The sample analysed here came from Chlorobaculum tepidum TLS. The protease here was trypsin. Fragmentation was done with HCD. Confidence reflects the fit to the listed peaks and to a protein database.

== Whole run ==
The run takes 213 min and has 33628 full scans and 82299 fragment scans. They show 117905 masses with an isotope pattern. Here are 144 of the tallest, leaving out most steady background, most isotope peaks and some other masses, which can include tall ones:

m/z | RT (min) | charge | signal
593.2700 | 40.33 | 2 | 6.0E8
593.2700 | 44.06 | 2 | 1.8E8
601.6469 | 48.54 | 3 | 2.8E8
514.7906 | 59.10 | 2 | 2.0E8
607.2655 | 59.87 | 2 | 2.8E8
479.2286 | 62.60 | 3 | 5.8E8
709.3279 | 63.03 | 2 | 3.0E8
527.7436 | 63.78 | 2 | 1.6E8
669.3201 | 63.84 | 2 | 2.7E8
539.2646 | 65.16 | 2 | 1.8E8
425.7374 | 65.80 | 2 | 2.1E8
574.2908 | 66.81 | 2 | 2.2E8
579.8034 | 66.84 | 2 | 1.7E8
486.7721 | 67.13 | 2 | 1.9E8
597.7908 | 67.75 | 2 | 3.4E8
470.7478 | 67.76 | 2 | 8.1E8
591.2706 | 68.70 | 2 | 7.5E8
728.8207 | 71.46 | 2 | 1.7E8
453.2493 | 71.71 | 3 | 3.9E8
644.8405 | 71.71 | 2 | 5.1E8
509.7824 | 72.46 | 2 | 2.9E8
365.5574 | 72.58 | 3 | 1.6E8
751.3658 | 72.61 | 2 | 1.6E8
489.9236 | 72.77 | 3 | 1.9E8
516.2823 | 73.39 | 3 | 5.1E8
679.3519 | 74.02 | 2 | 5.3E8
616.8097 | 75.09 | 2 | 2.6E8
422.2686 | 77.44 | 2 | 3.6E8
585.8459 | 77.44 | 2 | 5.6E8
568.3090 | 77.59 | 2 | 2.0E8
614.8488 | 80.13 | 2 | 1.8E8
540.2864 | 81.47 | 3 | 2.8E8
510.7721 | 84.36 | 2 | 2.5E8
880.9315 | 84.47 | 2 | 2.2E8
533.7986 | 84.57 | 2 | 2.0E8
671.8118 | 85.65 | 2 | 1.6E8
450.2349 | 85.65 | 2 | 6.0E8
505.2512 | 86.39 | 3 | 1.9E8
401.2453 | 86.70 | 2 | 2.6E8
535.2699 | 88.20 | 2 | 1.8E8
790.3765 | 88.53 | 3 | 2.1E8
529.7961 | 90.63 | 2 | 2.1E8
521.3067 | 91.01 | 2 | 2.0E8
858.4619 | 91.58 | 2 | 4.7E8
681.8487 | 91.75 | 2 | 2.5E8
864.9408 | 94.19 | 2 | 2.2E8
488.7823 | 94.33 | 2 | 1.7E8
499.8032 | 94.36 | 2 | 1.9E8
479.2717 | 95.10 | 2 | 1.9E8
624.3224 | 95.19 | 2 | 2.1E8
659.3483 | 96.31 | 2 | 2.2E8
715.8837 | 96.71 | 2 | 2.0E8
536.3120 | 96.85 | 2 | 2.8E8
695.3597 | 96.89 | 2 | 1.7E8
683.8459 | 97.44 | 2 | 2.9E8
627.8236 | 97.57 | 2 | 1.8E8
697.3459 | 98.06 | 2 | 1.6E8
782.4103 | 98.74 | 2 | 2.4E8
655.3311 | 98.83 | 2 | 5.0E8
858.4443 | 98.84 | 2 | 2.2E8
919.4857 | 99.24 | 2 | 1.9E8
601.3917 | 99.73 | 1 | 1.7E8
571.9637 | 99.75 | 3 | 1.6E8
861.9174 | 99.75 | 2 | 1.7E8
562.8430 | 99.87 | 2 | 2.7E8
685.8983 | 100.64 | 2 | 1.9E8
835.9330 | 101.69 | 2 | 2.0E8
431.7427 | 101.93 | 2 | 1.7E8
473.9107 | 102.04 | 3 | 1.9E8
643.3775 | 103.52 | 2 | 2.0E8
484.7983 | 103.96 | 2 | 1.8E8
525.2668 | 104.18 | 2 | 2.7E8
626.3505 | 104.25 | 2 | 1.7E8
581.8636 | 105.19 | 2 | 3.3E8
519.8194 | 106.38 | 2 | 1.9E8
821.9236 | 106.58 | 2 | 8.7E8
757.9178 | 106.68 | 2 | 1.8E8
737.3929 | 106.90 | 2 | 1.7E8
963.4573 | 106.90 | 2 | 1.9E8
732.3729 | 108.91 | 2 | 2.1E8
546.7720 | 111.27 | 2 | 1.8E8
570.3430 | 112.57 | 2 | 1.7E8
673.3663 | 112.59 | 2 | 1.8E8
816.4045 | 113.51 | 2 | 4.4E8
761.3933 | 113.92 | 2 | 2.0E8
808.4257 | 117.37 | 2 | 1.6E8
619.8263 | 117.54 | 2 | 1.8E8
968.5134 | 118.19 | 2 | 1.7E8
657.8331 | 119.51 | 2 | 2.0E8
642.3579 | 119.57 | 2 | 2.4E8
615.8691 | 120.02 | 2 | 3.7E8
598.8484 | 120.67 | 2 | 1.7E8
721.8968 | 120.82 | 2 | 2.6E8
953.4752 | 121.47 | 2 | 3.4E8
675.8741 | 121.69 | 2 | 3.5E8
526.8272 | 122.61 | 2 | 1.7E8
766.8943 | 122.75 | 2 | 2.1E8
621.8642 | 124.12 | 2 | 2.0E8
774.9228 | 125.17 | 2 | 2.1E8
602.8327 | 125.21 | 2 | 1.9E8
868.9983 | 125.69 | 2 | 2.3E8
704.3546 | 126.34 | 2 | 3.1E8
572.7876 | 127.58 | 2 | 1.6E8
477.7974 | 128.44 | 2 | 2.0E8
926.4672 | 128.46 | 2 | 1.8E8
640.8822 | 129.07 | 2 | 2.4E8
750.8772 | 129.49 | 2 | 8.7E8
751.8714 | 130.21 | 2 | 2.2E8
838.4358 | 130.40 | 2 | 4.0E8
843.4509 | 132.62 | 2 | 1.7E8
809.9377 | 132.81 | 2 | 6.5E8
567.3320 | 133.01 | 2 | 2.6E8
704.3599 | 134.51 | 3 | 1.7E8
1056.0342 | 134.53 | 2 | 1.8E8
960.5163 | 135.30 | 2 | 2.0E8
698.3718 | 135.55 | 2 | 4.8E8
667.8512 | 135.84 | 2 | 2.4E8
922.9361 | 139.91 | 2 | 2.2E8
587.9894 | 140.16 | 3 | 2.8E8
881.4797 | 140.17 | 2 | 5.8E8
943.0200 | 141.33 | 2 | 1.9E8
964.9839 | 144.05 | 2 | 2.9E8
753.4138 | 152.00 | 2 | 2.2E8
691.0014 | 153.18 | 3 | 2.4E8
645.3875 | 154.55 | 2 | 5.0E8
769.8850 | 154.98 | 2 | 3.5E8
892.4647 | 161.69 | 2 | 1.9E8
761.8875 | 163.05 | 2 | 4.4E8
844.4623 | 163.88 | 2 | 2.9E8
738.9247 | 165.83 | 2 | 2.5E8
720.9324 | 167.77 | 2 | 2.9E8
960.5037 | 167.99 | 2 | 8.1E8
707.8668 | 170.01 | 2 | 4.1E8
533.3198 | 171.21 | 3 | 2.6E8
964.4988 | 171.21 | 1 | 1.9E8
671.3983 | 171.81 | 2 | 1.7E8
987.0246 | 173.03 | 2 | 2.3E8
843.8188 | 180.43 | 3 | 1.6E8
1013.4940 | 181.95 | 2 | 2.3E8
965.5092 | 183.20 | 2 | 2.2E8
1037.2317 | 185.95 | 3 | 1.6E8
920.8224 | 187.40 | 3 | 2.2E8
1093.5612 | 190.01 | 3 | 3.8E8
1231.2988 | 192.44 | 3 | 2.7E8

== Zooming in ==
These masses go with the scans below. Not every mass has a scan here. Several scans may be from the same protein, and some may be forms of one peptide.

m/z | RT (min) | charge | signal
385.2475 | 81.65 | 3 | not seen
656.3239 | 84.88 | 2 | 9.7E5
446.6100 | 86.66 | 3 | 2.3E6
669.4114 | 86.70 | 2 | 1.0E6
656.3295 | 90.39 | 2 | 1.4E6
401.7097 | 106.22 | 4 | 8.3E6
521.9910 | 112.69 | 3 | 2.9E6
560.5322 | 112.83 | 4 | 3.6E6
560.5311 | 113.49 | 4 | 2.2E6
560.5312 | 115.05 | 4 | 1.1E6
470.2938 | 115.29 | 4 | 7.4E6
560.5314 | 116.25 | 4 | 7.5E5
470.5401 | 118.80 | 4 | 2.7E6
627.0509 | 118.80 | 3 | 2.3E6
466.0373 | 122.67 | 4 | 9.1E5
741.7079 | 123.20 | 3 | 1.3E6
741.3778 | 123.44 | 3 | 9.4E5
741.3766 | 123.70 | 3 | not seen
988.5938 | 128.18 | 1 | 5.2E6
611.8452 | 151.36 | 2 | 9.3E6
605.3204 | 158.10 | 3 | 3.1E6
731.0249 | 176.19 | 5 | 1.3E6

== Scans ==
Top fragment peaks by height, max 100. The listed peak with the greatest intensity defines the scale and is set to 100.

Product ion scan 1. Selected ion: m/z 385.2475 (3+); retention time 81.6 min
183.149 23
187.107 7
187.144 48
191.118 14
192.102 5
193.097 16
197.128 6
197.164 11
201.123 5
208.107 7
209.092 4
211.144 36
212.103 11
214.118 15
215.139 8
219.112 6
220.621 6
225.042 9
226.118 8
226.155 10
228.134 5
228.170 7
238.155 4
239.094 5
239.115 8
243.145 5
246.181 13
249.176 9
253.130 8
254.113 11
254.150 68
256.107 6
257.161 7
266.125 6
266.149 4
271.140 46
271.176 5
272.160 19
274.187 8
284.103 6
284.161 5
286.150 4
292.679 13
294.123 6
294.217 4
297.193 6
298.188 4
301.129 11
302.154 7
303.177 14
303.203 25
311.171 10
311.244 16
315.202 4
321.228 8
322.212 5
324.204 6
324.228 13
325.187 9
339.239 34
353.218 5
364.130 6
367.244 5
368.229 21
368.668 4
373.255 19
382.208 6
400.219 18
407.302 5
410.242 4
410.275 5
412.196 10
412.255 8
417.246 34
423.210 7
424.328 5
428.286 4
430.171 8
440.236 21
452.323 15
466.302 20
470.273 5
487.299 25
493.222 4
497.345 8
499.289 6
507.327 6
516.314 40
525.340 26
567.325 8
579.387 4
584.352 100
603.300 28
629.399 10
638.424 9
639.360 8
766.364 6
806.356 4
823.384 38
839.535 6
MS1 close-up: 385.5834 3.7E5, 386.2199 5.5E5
Suggested sequence: SVKPLIVNGVK - 99%
Protein: Phosphate-binding protein (CT0895, Q8KDZ9)
Peak labels: 246.181 [y2] | 303.203 [y3] | 417.246 [y4] | 516.314 [y5] | 629.399 [y6] | 839.535 [y8] | 187.107 [b2] | 315.202 [b3] | 412.255 [b4] | 525.340 [b5] | 638.424 [b6] | 228.170 [y2-H2O] | 400.219 [y4-NH3] | 499.289 [y5-NH3] | 297.193 [b3-H2O] | 507.327 [b5-H2O] | 497.345 [a5]

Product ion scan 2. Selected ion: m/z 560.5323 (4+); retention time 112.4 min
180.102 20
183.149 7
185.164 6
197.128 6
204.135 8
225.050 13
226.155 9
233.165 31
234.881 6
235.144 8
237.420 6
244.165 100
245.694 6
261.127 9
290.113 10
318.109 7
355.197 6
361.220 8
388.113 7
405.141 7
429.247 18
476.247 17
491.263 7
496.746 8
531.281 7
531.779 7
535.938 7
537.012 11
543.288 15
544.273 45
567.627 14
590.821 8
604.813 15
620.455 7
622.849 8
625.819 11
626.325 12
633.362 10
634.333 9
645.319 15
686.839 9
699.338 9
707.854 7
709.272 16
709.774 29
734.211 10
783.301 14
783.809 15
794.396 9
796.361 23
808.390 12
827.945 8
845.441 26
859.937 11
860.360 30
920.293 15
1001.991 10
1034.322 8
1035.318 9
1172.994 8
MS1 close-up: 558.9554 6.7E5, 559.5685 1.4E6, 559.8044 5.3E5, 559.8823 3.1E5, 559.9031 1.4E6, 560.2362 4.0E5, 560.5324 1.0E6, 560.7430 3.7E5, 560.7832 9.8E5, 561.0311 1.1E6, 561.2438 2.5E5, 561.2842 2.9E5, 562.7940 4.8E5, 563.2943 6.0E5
Suggested sequence: NGSYVLHRPLFM(+15.99)YTN(+0.98)GQPK - 85%
Protein: Phosphate-binding protein (CT0895, Q8KDZ9)
Peak labels: 244.165 [y2] | 429.247 [y4] | 544.273 [y5] | 645.319 [y6] | 808.390 [y7] | 535.938 [y13+++] | 859.937 [y14++] | 226.155 [y2-H2O] | 355.197 [y3-NH3] | 794.396 [y13-H2O++] | 827.945 [y14-CH4SO++] | 405.141 [b4-NH3] | 634.333 [b11-NH3++] | 707.854 [b12-NH3++]

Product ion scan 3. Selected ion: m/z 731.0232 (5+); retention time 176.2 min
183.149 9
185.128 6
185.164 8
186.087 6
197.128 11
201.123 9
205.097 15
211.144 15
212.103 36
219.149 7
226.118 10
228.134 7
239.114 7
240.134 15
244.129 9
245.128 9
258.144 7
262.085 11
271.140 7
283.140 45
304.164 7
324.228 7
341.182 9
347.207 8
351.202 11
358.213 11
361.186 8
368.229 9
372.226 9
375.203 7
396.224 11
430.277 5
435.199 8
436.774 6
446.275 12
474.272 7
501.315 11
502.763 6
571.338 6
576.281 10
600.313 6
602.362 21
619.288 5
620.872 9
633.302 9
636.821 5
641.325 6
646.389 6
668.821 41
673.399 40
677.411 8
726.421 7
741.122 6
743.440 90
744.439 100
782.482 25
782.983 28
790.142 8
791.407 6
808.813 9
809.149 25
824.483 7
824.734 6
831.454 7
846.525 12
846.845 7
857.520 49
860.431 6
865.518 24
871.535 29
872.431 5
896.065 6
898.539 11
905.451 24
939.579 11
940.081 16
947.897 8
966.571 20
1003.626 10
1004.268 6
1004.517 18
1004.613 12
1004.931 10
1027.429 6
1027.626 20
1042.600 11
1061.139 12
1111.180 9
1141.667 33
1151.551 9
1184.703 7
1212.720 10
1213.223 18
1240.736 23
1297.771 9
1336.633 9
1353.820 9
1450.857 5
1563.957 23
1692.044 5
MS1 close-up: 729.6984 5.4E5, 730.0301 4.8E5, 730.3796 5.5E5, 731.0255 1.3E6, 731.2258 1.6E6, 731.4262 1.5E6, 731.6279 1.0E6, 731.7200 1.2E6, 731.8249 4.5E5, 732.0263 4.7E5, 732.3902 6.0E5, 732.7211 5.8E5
Suggested sequence: VASTPNAIGFVGLGFVDKSVKPLIVNGVKPSIATVR - 99%
Protein: Phosphate-binding protein (CT0895, Q8KDZ9)
Peak labels: 446.275 [y4] | 646.389 [y6] | 743.440 [y7] | 372.226 [y7++] | 871.535 [y8] | 1027.626 [y10] | 1141.667 [y11] | 571.338 [y11++] | 1240.736 [y12] | 620.872 [y12++] | 1353.820 [y13] | 677.411 [y13++] | 1563.957 [y15] | 782.482 [y15++] | 1692.044 [y16] | 846.525 [y16++] | 896.065 [y17++] | 939.579 [y18++] | 1003.626 [y19++] | 1061.139 [y20++] | 1212.720 [y23++] | 808.813 [y23+++] | 1297.771 [y25++] | 865.518 [y25+++] | 898.539 [y26+++] | 966.571 [y28+++] | 1004.268 [y29+++] | 258.144 [b3] | 641.325 [b7] | 240.134 [b3-H2O] | 341.182 [b4-H2O] | 228.134 [internal-GLG] | 271.140 [internal-VNG] | 283.140 [internal-PNA] | 304.164 [internal-GFV] | 324.228 [internal-PLI] | 361.186 [internal-GFVG] | 375.203 [internal-GLGF] | 396.224 [internal-PNAI] | 600.313 [internal-PNAIGF] | 782.983 [y15++ isotope] | 809.149 [y23+++ isotope] | 940.081 [y18++ isotope] | 1213.223 [y23++ isotope]
Probable co-eluting peptide: VPLFGNYNVM(+15.99)NALAATAAAIR [z=3] - 197.128 [b2] | 430.277 [y4] | 501.315 [y5] | 602.362 [y6] | 673.399 [y7] | 744.439 [y8] | 791.407 [b7] | 857.520 [y9] | 905.451 [b8] | 1004.517 [b9] | 1042.600 [y11] | 1151.551 [b10] | 1336.633 [b12]

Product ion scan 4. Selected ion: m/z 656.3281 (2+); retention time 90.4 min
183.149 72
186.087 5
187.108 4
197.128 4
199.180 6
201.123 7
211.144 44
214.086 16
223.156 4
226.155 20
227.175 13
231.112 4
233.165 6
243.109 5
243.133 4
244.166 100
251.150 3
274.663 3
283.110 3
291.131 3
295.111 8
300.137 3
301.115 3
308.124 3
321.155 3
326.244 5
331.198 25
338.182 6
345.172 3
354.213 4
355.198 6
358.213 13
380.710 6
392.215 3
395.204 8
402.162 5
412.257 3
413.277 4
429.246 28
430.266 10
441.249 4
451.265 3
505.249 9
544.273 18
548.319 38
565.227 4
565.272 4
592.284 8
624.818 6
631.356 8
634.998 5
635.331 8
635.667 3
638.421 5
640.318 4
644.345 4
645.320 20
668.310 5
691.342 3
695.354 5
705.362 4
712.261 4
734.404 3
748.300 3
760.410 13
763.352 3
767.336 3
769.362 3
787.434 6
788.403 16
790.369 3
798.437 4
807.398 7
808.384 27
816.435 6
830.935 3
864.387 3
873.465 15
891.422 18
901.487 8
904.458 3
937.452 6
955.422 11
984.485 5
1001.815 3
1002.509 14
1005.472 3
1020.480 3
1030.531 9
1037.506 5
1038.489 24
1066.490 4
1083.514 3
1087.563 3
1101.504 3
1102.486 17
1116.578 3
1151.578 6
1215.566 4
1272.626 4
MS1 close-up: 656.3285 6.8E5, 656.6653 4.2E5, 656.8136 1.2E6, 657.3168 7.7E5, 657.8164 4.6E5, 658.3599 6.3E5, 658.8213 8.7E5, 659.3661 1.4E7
Suggested sequence: PLFM(+15.99)YTNGQPK - 90%
Protein: Phosphate-binding protein (CT0895, Q8KDZ9)
Peak labels: 244.166 [y2] | 429.246 [y4] | 807.398 [y7] | 1101.504 [y9] | 211.144 [b2] | 358.213 [b3] | 505.249 [b4] | 668.310 [b5] | 769.362 [b6] | 226.155 [y2-H2O] | 354.213 [y3-H2O] | 355.198 [y3-NH3] | 790.369 [y7-NH3] | 1037.506 [y9-CH4SO] | 441.249 [b4-CH4SO] | 705.362 [b6-CH4SO] | 183.149 [a2] | 640.318 [a5]

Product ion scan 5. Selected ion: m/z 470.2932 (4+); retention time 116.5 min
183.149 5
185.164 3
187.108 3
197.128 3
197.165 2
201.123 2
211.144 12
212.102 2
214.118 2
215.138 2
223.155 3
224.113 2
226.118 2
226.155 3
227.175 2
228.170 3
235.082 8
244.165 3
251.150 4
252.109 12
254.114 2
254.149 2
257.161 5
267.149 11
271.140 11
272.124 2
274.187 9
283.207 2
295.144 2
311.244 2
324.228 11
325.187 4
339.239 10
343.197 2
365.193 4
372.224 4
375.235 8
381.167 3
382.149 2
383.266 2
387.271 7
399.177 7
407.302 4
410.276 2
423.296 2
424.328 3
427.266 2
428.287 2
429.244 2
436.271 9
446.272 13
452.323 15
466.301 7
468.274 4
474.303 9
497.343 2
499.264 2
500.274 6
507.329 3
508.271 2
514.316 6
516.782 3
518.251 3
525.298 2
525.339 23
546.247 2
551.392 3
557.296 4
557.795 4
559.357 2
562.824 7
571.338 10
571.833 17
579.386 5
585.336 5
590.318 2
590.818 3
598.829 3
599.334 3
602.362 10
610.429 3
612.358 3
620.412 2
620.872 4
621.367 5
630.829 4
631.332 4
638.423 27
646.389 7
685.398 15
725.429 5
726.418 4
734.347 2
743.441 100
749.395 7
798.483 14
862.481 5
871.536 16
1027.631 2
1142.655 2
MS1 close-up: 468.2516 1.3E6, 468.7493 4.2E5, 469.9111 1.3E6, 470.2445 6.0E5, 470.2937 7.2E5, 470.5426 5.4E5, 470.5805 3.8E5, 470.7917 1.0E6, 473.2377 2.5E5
Against scan 1, this peptide measures about 724.42 Da heavier. Recurring here: that scan's b2, b5 and b6. Shifted by that mass: that scan's y3 to 1027.631 (y10 here).
Suggested sequence: SVKPLIVNGVKPSIATVR - 99%
Protein: Phosphate-binding protein (CT0895, Q8KDZ9)
Peak labels: 274.187 [y2] | 375.235 [y3] | 446.272 [y4] | 559.357 [y5] | 646.389 [y6] | 743.441 [y7] | 372.224 [y7++] | 871.536 [y8] | 436.271 [y8++] | 1027.631 [y10] | 514.316 [y10++] | 571.338 [y11++] | 620.872 [y12++] | 187.108 [b2] | 525.339 [b5] | 638.423 [b6] | 257.161 [y2-NH3] | 429.244 [y4-NH3] | 725.429 [y7-H2O] | 726.418 [y7-NH3] | 427.266 [y8-H2O++] | 562.824 [y11-NH3++] | 612.358 [y12-NH3++] | 507.329 [b5-H2O] | 620.412 [b6-H2O] | 497.343 [a5] | 610.429 [a6] | 183.149 [internal-PL-CO] | 201.123 [internal-SI] | 211.144 [internal-PL] | 214.118 [internal-VN] | 226.155 [internal-KP] | 227.175 [internal-LI] | 228.170 [internal-VK] | 271.140 [internal-VNG] | 324.228 [internal-PLI] | 339.239 [internal-KPL] | 423.296 [internal-PLIV] | 452.323 [internal-KPLI]
Probable co-eluting peptide: FFNHLM(+15.99)QSIVR [z=3] - 295.144 [b2] | 387.271 [y3] | 474.303 [y4] | 546.247 [b4] | 602.362 [y5] | 749.395 [y6] | 862.481 [y7]

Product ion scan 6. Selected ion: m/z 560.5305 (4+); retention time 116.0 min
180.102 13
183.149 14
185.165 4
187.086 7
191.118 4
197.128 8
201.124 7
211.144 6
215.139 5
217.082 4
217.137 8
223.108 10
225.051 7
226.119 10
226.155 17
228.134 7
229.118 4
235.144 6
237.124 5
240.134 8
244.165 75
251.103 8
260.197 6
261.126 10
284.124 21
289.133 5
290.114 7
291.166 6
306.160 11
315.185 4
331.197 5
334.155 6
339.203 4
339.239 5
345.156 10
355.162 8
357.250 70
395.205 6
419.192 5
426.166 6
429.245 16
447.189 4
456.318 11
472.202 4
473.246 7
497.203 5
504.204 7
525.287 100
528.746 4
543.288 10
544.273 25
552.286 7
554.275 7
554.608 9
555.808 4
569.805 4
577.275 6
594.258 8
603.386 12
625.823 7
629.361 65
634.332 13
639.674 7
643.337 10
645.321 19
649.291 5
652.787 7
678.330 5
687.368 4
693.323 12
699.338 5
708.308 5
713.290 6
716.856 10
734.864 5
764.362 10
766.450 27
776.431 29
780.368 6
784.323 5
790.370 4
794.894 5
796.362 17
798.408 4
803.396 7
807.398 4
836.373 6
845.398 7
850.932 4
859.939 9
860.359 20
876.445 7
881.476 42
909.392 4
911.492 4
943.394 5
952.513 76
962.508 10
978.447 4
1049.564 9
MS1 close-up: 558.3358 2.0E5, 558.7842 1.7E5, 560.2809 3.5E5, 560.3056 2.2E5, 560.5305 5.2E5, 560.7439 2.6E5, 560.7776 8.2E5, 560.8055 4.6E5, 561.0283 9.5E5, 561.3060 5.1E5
The same precursor as scan 2, but 4 min later. Shared peaks include that scan's y2, y4, y5, y6 and y14++.
Suggested sequence: NGSYVLHRPLFM(+15.99)YTN(+0.98)GQPK - 75% or N(+0.98)GSYVLHRPLFM(+15.99)YTNGQPK - 15%
The doubt is over which residue is modified.
Protein: Phosphate-binding protein (CT0895, Q8KDZ9)
Peak labels for the first candidate: 244.165 [y2] | 429.245 [y4] | 544.273 [y5] | 645.321 [y6] | 734.864 [y12++] | 803.396 [y13++] | 859.939 [y14++] | 226.155 [y2-H2O] | 790.370 [y7-H2O] | 850.932 [y14-H2O++] | 504.204 [b5-NH3]

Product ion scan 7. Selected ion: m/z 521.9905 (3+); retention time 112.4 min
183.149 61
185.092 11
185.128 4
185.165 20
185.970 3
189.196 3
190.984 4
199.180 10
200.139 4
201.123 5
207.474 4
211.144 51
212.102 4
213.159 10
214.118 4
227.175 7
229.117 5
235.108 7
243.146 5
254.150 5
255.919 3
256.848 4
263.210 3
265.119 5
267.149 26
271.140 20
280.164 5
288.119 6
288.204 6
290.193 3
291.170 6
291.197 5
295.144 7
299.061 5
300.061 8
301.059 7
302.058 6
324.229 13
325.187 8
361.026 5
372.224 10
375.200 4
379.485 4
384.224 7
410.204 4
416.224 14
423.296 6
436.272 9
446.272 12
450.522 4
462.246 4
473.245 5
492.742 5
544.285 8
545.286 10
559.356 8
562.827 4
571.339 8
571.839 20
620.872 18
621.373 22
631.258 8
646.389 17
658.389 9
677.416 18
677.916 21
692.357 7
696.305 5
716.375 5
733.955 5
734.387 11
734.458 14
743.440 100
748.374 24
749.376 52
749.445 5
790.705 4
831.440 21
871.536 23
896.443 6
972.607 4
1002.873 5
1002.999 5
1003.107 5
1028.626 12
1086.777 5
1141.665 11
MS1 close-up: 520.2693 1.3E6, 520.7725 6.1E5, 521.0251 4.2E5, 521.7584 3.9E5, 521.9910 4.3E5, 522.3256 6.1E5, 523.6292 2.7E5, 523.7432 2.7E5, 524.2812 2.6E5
Relative to scan 5, the neutral mass is about 314.19 Da lighter. Shared peaks include scan 5's y5, y6, y7, y7++, y8, y8++, y11++ and y12++. Shifted by that mass: that scan's b5 to 211.144 (b2 here), b6 to 324.229 (b3 here).
Suggested sequence: PLIVNGVKPSIATVR - 99%
Protein: Phosphate-binding protein (CT0895, Q8KDZ9)
Peak labels: 446.272 [y4] | 559.356 [y5] | 646.389 [y6] | 743.440 [y7] | 372.224 [y7++] | 871.536 [y8] | 436.272 [y8++] | 1141.665 [y11] | 571.339 [y11++] | 620.872 [y12++] | 677.416 [y13++] | 733.955 [y14++] | 211.144 [b2] | 324.229 [b3] | 423.296 [b4] | 562.827 [y11-NH3++] | 183.149 [a2] | 271.140 [internal-VNG] | 384.224 [internal-IVNG] | 621.373 [y12++ isotope] | 677.916 [y13++ isotope]

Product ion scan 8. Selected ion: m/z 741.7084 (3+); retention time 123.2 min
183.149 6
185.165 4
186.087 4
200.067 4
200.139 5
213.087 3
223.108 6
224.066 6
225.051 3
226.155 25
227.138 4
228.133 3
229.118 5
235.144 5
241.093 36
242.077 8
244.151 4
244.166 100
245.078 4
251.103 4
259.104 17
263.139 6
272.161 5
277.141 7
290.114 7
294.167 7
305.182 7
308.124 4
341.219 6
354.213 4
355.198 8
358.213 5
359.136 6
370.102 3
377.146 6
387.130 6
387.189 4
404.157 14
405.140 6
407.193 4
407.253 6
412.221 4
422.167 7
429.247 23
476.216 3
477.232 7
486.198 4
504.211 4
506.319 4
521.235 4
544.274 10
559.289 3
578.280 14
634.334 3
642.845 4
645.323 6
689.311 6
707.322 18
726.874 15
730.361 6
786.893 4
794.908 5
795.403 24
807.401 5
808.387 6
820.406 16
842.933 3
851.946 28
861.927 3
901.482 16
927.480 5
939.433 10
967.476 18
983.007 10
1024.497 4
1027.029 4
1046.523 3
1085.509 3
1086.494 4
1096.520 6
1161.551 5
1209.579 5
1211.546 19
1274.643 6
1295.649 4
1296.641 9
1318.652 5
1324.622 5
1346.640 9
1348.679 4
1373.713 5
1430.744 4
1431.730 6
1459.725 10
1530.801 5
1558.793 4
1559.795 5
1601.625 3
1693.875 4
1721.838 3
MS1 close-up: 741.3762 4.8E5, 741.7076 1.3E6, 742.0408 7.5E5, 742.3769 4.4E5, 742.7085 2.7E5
Compared with scan 2, the neutral mass is about 16.00 Da lighter. The peaks in common include scan 2's y2, y4, y5, y6 and y7. Moved by the same mass, divided by the ion's charge: scan 2's y14++ to 851.946.
Suggested sequence: NGSYVLHRPLFMYTN(+0.98)GQPK - 99%
Protein: Phosphate-binding protein (CT0895, Q8KDZ9)
Peak labels: 244.166 [y2] | 429.247 [y4] | 544.274 [y5] | 645.323 [y6] | 808.387 [y7] | 939.433 [y8] | 1086.494 [y9] | 1296.641 [y11] | 726.874 [y12++] | 795.403 [y13++] | 851.946 [y14++] | 901.482 [y15++] | 983.007 [y16++] | 259.104 [b3] | 422.167 [b4] | 521.235 [b5] | 927.480 [b8] | 642.845 [b11++] | 226.155 [y2-H2O] | 227.138 [y2-NH3] | 354.213 [y3-H2O] | 355.198 [y3-NH3] | 412.221 [y4-NH3] | 786.893 [y13-NH3++] | 842.933 [y14-H2O++] | 1046.523 [y18-NH3++] | 241.093 [b3-H2O] | 242.077 [b3-NH3] | 404.157 [b4-H2O] | 405.140 [b4-NH3] | 504.211 [b5-NH3] | 634.334 [b11-NH3++] | 186.087 [internal-GQ] | 223.108 [internal-SY-CO] | 235.144 [internal-YV-CO] | 251.103 [internal-SY] | 263.139 [internal-YV] | 290.114 [internal-GSY-H2O] | 294.167 [internal-HR] | 308.124 [internal-GSY] | 358.213 [internal-PLF] | 407.193 [internal-GSYV] | 407.253 [internal-LHR] | 506.319 [internal-VLHR]

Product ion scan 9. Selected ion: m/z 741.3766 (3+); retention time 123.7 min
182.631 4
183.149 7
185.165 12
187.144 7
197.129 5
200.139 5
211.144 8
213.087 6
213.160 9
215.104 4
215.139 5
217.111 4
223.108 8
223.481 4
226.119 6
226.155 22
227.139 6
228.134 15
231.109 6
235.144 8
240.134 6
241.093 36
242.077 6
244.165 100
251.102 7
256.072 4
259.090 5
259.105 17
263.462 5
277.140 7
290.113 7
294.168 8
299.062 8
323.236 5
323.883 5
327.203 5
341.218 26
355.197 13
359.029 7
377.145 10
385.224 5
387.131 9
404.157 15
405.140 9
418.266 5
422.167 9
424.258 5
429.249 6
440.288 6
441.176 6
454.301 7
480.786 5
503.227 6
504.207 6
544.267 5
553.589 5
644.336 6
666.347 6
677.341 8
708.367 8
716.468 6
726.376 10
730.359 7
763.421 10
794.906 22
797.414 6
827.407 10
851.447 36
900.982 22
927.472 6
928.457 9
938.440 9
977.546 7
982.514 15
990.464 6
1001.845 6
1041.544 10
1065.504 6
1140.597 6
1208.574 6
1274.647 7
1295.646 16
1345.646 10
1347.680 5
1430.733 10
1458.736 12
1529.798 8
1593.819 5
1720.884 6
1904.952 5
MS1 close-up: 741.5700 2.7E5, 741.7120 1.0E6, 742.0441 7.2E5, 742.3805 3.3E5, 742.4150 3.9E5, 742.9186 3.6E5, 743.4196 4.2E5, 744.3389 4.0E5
Relative to scan 8, this peptide measures about 1.00 Da lighter. Shared peaks include that scan's b3, b4, b8, y2 and y4. Shifted by that mass, divided by the ion's charge: scan 8's y6 to 644.336, y8 to 938.440, y11 to 1295.646, y12++ to 726.376, y13++ to 794.906.
Suggested sequence: NGSYVLHRPLFMYTNGQPK - 99%
Protein: Phosphate-binding protein (CT0895, Q8KDZ9)
Peak labels: 244.165 [y2] | 429.249 [y4] | 644.336 [y6] | 938.440 [y8] | 1295.646 [y11] | 726.376 [y12++] | 794.906 [y13++] | 851.447 [y14++] | 900.982 [y15++] | 982.514 [y16++] | 259.105 [b3] | 422.167 [b4] | 927.472 [b8] | 708.367 [b12++] | 226.155 [y2-H2O] | 227.139 [y2-NH3] | 355.197 [y3-NH3] | 241.093 [b3-H2O] | 242.077 [b3-NH3] | 404.157 [b4-H2O] | 405.140 [b4-NH3] | 503.227 [b5-H2O] | 504.207 [b5-NH3] | 231.109 [a3] | 183.149 [internal-PL-CO] | 185.165 [internal-VL-CO] | 211.144 [internal-PL] | 213.160 [internal-VL] | 223.108 [internal-SY-CO] | 226.119 [internal-QP] | 251.102 [internal-SY] | 294.168 [internal-HR]

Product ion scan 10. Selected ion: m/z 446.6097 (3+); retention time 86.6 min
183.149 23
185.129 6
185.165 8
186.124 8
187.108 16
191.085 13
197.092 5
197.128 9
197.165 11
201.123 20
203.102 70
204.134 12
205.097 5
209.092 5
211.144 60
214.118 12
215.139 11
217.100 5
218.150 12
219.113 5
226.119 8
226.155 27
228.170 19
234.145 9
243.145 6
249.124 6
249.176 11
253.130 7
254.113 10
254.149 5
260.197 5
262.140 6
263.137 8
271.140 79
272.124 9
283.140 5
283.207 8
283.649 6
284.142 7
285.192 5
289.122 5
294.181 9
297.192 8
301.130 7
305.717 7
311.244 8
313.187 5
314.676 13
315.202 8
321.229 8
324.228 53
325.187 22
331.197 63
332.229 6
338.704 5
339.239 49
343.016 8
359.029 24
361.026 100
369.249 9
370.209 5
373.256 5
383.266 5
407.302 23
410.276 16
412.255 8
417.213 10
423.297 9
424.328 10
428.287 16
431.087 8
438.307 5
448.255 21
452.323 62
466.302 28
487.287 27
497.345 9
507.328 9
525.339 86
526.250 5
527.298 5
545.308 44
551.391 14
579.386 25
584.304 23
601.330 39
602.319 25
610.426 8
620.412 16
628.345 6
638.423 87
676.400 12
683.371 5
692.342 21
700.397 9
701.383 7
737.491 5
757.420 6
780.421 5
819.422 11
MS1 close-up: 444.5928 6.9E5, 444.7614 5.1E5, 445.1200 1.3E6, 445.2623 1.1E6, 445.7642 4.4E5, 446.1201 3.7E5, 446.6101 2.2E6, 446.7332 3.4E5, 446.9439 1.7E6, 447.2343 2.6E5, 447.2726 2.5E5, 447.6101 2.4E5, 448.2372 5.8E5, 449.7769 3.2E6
Compared with scan 1, the neutral mass is about 184.09 Da heavier. Shared peaks include scan 1's b2, b3, b4, b5 and b6. Shifted by that mass: that scan's y3 to 487.287 (y5 here), y4 to 601.330 (y6 here), y5 to 700.397 (y7 here).
Suggested sequence: SVKPLIVNGVKPS - 99%
Protein: Phosphate-binding protein (CT0895, Q8KDZ9)
Peak labels: 203.102 [y2] | 331.197 [y3] | 487.287 [y5] | 601.330 [y6] | 700.397 [y7] | 187.108 [b2] | 315.202 [b3] | 412.255 [b4] | 525.339 [b5] | 638.423 [b6] | 737.491 [b7] | 369.249 [b7++] | 313.187 [y3-H2O] | 584.304 [y6-NH3] | 683.371 [y7-NH3] | 297.192 [b3-H2O] | 507.328 [b5-H2O] | 620.412 [b6-H2O] | 497.345 [a5] | 610.426 [a6] | 271.140 [internal-VNG] | 285.192 [internal-GVK] | 324.228 [internal-PLI] | 339.239 [internal-KPL] | 370.209 [internal-VNGV] | 423.297 [internal-PLIV] | 438.307 [internal-VKPL] | 452.323 [internal-KPLI]

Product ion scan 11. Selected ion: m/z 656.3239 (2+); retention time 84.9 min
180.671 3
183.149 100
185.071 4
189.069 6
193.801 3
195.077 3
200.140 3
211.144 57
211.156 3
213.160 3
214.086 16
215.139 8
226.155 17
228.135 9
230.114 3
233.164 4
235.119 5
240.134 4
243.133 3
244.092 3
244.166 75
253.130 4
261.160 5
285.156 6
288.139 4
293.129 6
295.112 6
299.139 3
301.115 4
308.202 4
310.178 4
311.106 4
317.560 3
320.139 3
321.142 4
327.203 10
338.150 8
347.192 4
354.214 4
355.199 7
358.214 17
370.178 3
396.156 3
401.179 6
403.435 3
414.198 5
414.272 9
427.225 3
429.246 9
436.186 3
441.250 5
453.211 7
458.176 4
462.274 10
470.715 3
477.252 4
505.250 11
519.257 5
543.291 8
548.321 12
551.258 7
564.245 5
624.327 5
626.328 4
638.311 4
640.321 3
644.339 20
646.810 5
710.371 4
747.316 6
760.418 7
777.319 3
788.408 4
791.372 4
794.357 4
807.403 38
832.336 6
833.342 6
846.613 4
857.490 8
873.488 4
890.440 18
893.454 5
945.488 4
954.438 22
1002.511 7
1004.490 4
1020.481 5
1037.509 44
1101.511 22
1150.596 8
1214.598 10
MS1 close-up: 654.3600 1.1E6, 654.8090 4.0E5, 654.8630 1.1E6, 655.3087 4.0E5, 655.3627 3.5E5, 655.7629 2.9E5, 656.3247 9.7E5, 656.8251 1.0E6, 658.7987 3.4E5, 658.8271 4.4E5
The same precursor as scan 4, but 5 min earlier. Shared peaks include that scan's b2, b3, b4, y2, y4, y7 and y9.
Suggested sequence: PLFM(+15.99)YTNGQPK - 99%
Protein: Phosphate-binding protein (CT0895, Q8KDZ9)
Peak labels: 244.166 [y2] | 429.246 [y4] | 543.291 [y5] | 644.339 [y6] | 807.403 [y7] | 954.438 [y8] | 1101.511 [y9] | 551.258 [y9++] | 1214.598 [y10] | 211.144 [b2] | 358.214 [b3] | 505.250 [b4] | 226.155 [y2-H2O] | 354.214 [y3-H2O] | 355.199 [y3-NH3] | 626.328 [y6-H2O] | 890.440 [y8-CH4SO] | 1037.509 [y9-CH4SO] | 519.257 [y9-CH4SO++] | 1150.596 [y10-CH4SO] | 441.250 [b4-CH4SO] | 1004.490 [b9-CH4SO] | 183.149 [a2] | 477.252 [a4] | 624.327 [parent-CH4SO++] | 233.164 [internal-LF-CO] | 261.160 [internal-LF] | 295.112 [internal-FM(+15.99)] | 311.106 [internal-M(+15.99)Y] | 401.179 [internal-TNGQ] | 436.186 [internal-YTNG] | 458.176 [internal-FM(+15.99)Y]

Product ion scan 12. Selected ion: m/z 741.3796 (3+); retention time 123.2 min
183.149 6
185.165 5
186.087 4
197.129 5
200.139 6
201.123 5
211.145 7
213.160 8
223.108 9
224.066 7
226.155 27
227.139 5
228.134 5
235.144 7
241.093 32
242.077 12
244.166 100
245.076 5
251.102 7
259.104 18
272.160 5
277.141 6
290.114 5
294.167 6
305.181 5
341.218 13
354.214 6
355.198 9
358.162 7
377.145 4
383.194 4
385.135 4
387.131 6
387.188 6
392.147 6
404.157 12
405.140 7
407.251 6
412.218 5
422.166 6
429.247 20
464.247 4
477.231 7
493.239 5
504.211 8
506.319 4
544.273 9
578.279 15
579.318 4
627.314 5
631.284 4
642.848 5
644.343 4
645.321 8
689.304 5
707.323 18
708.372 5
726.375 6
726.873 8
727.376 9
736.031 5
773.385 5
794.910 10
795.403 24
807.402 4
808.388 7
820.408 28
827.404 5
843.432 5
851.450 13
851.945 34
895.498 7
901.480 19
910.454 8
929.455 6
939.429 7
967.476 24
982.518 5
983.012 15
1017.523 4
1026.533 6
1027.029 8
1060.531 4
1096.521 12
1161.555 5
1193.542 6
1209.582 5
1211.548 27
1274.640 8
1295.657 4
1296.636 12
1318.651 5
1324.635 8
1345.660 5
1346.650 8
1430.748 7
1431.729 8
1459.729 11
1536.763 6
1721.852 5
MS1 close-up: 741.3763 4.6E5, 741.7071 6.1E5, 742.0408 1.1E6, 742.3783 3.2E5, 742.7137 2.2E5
The same precursor as scan 9. Shared peaks include scan 9's y2, y4, y6, y11, y12++, y13++, y14++ and y16++.
Suggested sequence: NGSYVLHRPLFMYTNGQPK - 99%
Protein: Phosphate-binding protein (CT0895, Q8KDZ9)
Peak labels: 244.166 [y2] | 429.247 [y4] | 644.343 [y6] | 807.402 [y7] | 1295.657 [y11] | 726.375 [y12++] | 794.910 [y13++] | 851.450 [y14++] | 982.518 [y16++] | 259.104 [b3] | 422.166 [b4] | 464.247 [b8++] | 642.848 [b11++] | 708.372 [b12++] | 226.155 [y2-H2O] | 227.139 [y2-NH3] | 354.214 [y3-H2O] | 355.198 [y3-NH3] | 412.218 [y4-NH3] | 627.314 [y6-NH3] | 1017.523 [y17-NH3++] | 241.093 [b3-H2O] | 242.077 [b3-NH3] | 404.157 [b4-H2O] | 405.140 [b4-NH3] | 504.211 [b5-NH3] | 910.454 [b8-NH3] | 407.251 [internal-LHR] | 506.319 [internal-VLHR] | 726.873 [y12++ isotope] | 727.376 [y12++ 2nd isotope]

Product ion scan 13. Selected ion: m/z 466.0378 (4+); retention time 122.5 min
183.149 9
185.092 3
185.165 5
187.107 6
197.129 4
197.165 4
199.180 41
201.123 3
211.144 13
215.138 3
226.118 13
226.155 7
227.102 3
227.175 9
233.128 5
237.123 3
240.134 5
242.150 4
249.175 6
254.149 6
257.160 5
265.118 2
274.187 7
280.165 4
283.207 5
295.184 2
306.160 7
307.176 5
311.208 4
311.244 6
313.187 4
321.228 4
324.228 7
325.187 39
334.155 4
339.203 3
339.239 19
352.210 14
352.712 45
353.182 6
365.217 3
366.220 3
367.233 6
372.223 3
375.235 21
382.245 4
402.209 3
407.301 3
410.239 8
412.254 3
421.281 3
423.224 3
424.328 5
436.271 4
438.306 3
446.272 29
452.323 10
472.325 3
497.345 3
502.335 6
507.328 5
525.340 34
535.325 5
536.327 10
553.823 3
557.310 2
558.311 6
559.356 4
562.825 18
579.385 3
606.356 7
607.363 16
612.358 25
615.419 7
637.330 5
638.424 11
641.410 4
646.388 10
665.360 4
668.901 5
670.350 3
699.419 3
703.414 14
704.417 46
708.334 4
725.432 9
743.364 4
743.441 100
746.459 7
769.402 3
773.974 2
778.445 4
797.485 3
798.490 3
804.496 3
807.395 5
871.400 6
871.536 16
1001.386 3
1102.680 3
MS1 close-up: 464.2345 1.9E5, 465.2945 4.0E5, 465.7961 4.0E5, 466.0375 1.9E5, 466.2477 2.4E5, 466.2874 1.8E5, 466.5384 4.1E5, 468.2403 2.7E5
Compared with scan 5, the neutral mass is about 17.02 Da lighter. Shared peaks include that scan's y3, y4, y5, y6, y7, y7++, y8 and y8++. Moved by the same mass, divided by the ion's charge: scan 5's y11++ to 562.825, y12++ to 612.358.
Suggested sequence: SVKPLIVN(-17.03)GVKPSIATVR - 70%
Protein: Phosphate-binding protein (CT0895, Q8KDZ9), if the peptide is right
Peak labels: 274.187 [y2] | 375.235 [y3] | 446.272 [y4] | 559.356 [y5] | 646.388 [y6] | 743.441 [y7] | 372.223 [y7++] | 871.536 [y8] | 436.271 [y8++] | 562.825 [y11++] | 612.358 [y12++] | 668.901 [y13++] | 773.974 [y15++] | 187.107 [b2] | 412.254 [b4] | 525.340 [b5] | 638.424 [b6] | 257.160 [y2-NH3] | 553.823 [y11-H2O++] | 507.328 [b5-H2O] | 497.345 [a5] | 313.187 [internal-KPS] | 324.228 [internal-PLI] | 339.239 [internal-KPL] | 353.182 [internal-VN(-17.03)GV] | 382.245 [internal-GVKP] | 438.306 [internal-VKPL] | 452.323 [internal-KPLI]

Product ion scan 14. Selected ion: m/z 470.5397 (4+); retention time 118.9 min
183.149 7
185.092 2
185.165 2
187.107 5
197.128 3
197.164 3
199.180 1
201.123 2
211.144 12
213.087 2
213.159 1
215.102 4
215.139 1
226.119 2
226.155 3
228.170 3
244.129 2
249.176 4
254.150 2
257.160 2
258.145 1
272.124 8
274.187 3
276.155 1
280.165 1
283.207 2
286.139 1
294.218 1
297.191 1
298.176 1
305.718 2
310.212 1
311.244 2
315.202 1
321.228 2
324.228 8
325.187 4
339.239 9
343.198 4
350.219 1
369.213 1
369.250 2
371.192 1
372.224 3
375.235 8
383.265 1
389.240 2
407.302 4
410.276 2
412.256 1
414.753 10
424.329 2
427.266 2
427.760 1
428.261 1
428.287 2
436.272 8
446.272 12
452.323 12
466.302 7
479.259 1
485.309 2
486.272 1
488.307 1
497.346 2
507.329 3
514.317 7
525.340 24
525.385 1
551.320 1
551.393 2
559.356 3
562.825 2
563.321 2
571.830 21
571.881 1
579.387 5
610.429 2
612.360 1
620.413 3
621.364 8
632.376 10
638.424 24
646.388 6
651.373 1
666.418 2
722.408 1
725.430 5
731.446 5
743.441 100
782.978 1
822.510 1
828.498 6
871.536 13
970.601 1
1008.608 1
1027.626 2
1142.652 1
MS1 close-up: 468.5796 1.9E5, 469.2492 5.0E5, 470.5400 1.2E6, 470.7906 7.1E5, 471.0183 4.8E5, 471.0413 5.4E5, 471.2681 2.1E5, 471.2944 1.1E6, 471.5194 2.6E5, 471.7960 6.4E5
Against scan 5, this peptide measures about 0.99 Da heavier. Recurring here: scan 5's y5, y6, y7, y7++, y8, y8++, y10 and y10++. Moved by the same mass, divided by the ion's charge: scan 5's y11++ to 571.830, y12++ to 621.364.
Suggested sequence: SVKPLIVN(+0.98)GVKPSIATVR - 99%
Protein: Phosphate-binding protein (CT0895, Q8KDZ9)
Peak labels: 274.187 [y2] | 375.235 [y3] | 446.272 [y4] | 559.356 [y5] | 646.388 [y6] | 743.441 [y7] | 372.224 [y7++] | 871.536 [y8] | 436.272 [y8++] | 970.601 [y9] | 1027.626 [y10] | 514.317 [y10++] | 1142.652 [y11] | 571.830 [y11++] | 621.364 [y12++] | 782.978 [y15++] | 187.107 [b2] | 315.202 [b3] | 412.256 [b4] | 525.340 [b5] | 638.424 [b6] | 369.250 [b7++] | 1008.608 [b10] | 257.160 [y2-NH3] | 428.261 [y4-H2O] | 725.430 [y7-H2O] | 427.266 [y8-H2O++] | 427.760 [y8-NH3++] | 562.825 [y11-H2O++] | 563.321 [y11-NH3++] | 612.360 [y12-H2O++] | 297.191 [b3-H2O] | 298.176 [b3-NH3] | 507.329 [b5-H2O] | 620.413 [b6-H2O] | 497.346 [a5] | 610.429 [a6] | 183.149 [internal-PL-CO] | 185.092 [internal-PS] | 185.165 [internal-IV-CO] | 201.123 [internal-SI] | 211.144 [internal-PL] | 213.159 [internal-IV] | 215.102 [internal-VN(+0.98)] | 226.155 [internal-KP] | 228.170 [internal-VK] | 272.124 [internal-VN(+0.98)G] | 324.228 [internal-PLI] | 339.239 [internal-KPL] | 369.213 [internal-PSIA] | 371.192 [internal-VN(+0.98)GV] | 452.323 [internal-KPLI]

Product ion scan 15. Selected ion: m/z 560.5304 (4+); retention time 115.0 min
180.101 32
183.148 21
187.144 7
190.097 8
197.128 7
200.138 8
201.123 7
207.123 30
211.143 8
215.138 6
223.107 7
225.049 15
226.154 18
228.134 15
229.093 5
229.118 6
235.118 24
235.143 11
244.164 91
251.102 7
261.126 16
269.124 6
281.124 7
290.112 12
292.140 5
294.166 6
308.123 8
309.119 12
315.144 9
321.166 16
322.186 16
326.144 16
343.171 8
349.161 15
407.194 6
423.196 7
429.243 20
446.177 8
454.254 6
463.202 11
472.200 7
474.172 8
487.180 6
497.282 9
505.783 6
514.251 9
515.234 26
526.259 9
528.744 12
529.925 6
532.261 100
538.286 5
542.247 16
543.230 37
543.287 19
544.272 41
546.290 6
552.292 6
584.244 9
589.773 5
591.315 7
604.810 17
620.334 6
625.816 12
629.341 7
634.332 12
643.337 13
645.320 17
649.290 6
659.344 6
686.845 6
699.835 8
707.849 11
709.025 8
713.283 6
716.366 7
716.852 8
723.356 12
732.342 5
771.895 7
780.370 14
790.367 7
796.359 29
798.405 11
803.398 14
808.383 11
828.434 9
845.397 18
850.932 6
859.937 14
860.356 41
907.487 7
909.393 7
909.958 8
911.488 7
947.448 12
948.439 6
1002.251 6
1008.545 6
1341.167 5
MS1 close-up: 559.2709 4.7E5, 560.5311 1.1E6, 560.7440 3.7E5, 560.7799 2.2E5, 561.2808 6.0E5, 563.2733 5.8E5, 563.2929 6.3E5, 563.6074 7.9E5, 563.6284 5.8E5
The same precursor as scan 2, but 3 min later. Shared peaks include that scan's y2, y4, y5, y6, y7 and y14++.
Suggested sequence: NGSYVLHRPLFM(+15.99)YTN(+0.98)GQPK - 85%
Protein: Phosphate-binding protein (CT0895, Q8KDZ9)
Peak labels: 244.164 [y2] | 429.243 [y4] | 544.272 [y5] | 645.320 [y6] | 808.383 [y7] | 803.398 [y13++] | 859.937 [y14++] | 709.025 [y18+++] | 716.366 [b12++] | 532.261 [b13+++] | 226.154 [y2-H2O] | 790.367 [y7-H2O] | 543.230 [y9-NH3++] | 850.932 [y14-H2O++] | 634.332 [b11-NH3++] | 707.849 [b12-NH3++] | 290.112 [internal-GSY-H2O] | 308.123 [internal-GSY] | 407.194 [internal-GSYV]

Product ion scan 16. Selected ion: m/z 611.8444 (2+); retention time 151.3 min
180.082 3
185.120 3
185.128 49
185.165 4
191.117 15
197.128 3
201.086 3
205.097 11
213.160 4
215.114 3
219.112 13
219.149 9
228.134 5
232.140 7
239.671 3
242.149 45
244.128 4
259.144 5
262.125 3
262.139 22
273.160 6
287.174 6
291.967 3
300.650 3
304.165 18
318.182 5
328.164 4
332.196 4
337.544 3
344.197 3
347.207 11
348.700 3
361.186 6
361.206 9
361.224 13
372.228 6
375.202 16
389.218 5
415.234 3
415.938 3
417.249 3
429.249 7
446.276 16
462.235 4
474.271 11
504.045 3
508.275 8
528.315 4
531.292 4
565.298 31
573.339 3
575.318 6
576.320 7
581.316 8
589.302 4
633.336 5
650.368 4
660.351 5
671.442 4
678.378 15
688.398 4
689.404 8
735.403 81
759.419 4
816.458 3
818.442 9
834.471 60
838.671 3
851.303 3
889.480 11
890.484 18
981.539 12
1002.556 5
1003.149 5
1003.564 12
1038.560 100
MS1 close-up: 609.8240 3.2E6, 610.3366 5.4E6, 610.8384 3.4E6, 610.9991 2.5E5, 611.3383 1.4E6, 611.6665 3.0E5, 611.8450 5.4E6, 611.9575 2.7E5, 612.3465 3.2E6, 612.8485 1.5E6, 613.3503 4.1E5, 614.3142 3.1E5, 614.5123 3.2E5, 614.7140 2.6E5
Suggested sequence: AIGFVGLGFVDK - 99%
Protein: Phosphate-binding protein (CT0895, Q8KDZ9)
Peak labels: 262.139 [y2] | 361.206 [y3] | 508.275 [y4] | 565.298 [y5] | 678.378 [y6] | 735.403 [y7] | 834.471 [y8] | 981.539 [y9] | 1038.560 [y10] | 576.320 [y11++] | 185.128 [b2] | 242.149 [b3] | 389.218 [b4] | 244.128 [y2-H2O] | 816.458 [y8-H2O] | 361.224 [a4] | 205.097 [internal-GF] | 228.134 [internal-GLG] | 304.165 [internal-GFV] | 318.182 [internal-IGF] | 361.186 [internal-GFVG] | 375.202 [internal-GLGF] | 417.249 [internal-IGFV]

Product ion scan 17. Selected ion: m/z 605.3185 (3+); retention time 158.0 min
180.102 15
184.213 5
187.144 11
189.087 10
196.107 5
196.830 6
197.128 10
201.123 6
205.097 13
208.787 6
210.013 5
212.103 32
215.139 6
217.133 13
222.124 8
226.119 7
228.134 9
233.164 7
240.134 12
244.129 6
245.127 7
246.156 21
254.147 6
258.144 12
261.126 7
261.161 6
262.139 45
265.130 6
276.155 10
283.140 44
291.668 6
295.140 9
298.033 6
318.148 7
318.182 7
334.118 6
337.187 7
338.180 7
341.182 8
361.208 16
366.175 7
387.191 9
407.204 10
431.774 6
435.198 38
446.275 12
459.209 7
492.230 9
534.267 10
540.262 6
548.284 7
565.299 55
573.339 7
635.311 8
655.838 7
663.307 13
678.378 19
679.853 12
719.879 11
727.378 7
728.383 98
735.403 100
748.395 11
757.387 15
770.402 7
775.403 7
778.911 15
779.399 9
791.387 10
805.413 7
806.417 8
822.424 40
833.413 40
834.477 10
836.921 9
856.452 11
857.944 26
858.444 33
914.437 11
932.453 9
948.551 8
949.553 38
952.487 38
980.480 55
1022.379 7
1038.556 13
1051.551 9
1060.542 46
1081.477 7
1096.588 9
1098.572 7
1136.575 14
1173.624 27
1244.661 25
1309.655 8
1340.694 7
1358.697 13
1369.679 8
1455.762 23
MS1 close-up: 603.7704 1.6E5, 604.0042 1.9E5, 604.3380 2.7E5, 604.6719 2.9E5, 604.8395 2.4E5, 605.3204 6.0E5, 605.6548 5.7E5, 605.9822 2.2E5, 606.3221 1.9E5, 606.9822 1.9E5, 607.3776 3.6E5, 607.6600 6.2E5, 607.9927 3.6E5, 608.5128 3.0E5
Suggested sequence: none found

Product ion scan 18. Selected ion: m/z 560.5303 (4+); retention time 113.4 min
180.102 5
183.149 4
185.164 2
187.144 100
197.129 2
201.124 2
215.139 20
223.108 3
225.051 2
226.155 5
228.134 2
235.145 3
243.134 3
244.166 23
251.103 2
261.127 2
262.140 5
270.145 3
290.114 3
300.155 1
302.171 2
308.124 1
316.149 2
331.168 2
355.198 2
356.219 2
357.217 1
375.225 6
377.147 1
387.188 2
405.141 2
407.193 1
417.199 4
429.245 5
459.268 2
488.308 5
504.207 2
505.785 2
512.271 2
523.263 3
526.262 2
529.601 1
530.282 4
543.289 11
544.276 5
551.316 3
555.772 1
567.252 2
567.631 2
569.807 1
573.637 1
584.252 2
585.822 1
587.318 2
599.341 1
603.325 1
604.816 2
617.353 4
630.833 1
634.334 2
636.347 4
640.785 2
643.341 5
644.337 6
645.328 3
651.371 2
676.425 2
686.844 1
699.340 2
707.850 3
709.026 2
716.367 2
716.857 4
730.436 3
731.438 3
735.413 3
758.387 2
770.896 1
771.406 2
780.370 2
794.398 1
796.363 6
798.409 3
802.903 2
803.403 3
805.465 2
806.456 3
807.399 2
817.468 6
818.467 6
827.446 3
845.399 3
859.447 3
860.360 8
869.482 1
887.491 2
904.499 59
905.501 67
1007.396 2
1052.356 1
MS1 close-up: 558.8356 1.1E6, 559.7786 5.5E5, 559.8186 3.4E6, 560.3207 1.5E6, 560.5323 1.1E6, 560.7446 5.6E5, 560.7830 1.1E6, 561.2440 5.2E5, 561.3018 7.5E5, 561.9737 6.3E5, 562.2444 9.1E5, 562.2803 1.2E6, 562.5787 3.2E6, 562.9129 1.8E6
Suggested sequence: N(+0.98)GSYVLHRPLFM(+15.99)YTNGQPK - 40%
Protein: Phosphate-binding protein (CT0895, Q8KDZ9), if the peptide is right
Peak labels: 244.166 [y2] | 429.245 [y4] | 543.289 [y5] | 644.337 [y6] | 807.399 [y7] | 802.903 [y13++] | 859.447 [y14++] | 569.807 [b10++] | 643.341 [b11++] | 716.857 [b12++] | 226.155 [y2-H2O] | 355.198 [y3-NH3] | 526.262 [y5-NH3] | 794.398 [y13-NH3++] | 827.446 [y14-CH4SO++] | 405.141 [b4-H2O] | 504.207 [b5-H2O] | 634.334 [b11-H2O++] | 707.850 [b12-H2O++] | 803.403 [y13++ isotope]

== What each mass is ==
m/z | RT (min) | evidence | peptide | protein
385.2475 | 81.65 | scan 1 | SVKPLIVNGVK | Phosphate-binding protein (Q8KDZ9)
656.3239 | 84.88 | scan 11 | PLFM(+15.99)YTNGQPK | Phosphate-binding protein (Q8KDZ9)
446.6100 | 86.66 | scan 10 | SVKPLIVNGVKPS | Phosphate-binding protein (Q8KDZ9)
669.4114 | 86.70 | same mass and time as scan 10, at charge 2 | SVKPLIVNGVKPS | Phosphate-binding protein (Q8KDZ9)
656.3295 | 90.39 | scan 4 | PLFM(+15.99)YTNGQPK | Phosphate-binding protein (Q8KDZ9)
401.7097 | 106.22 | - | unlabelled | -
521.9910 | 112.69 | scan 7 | PLIVNGVKPSIATVR | Phosphate-binding protein (Q8KDZ9)
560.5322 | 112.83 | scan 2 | NGSYVLHRPLFM(+15.99)YTN(+0.98)GQPK | Phosphate-binding protein (Q8KDZ9)
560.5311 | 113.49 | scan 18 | N(+0.98)GSYVLHRPLFM(+15.99)YTNGQPK (only a guess) | Phosphate-binding protein (Q8KDZ9), if the peptide is right
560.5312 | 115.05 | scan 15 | NGSYVLHRPLFM(+15.99)YTN(+0.98)GQPK | Phosphate-binding protein (Q8KDZ9)
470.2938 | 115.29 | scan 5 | SVKPLIVNGVKPSIATVR | Phosphate-binding protein (Q8KDZ9)
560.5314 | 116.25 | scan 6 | NGSYVLHRPLFM(+15.99)YTN(+0.98)GQPK (site uncertain) | Phosphate-binding protein (Q8KDZ9)
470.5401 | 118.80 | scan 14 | SVKPLIVN(+0.98)GVKPSIATVR | Phosphate-binding protein (Q8KDZ9)
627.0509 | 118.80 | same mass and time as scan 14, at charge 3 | SVKPLIVN(+0.98)GVKPSIATVR | Phosphate-binding protein (Q8KDZ9)
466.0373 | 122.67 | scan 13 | SVKPLIVN(-17.03)GVKPSIATVR (uncertain) | Phosphate-binding protein (Q8KDZ9), if the peptide is right
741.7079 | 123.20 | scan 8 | NGSYVLHRPLFMYTN(+0.98)GQPK | Phosphate-binding protein (Q8KDZ9)
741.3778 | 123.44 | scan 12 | NGSYVLHRPLFMYTNGQPK | Phosphate-binding protein (Q8KDZ9)
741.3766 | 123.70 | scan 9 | NGSYVLHRPLFMYTNGQPK | Phosphate-binding protein (Q8KDZ9)
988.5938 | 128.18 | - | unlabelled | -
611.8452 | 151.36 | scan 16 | AIGFVGLGFVDK | Phosphate-binding protein (Q8KDZ9)
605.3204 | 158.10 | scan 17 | unlabelled | -
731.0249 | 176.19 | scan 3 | VASTPNAIGFVGLGFVDKSVKPLIVNGVKPSIATVR | Phosphate-binding protein (Q8KDZ9)

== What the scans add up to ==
- Scans 1, 2, 3, 4, 5, 6, 7, 8, 9, 10, 11, 12, 14, 15 and 16: 8 peptides of Phosphate-binding protein (CT0895, Q8KDZ9). These scans cover residues 189-243 of its 270 residues. Scans 13 and 18 may belong here too.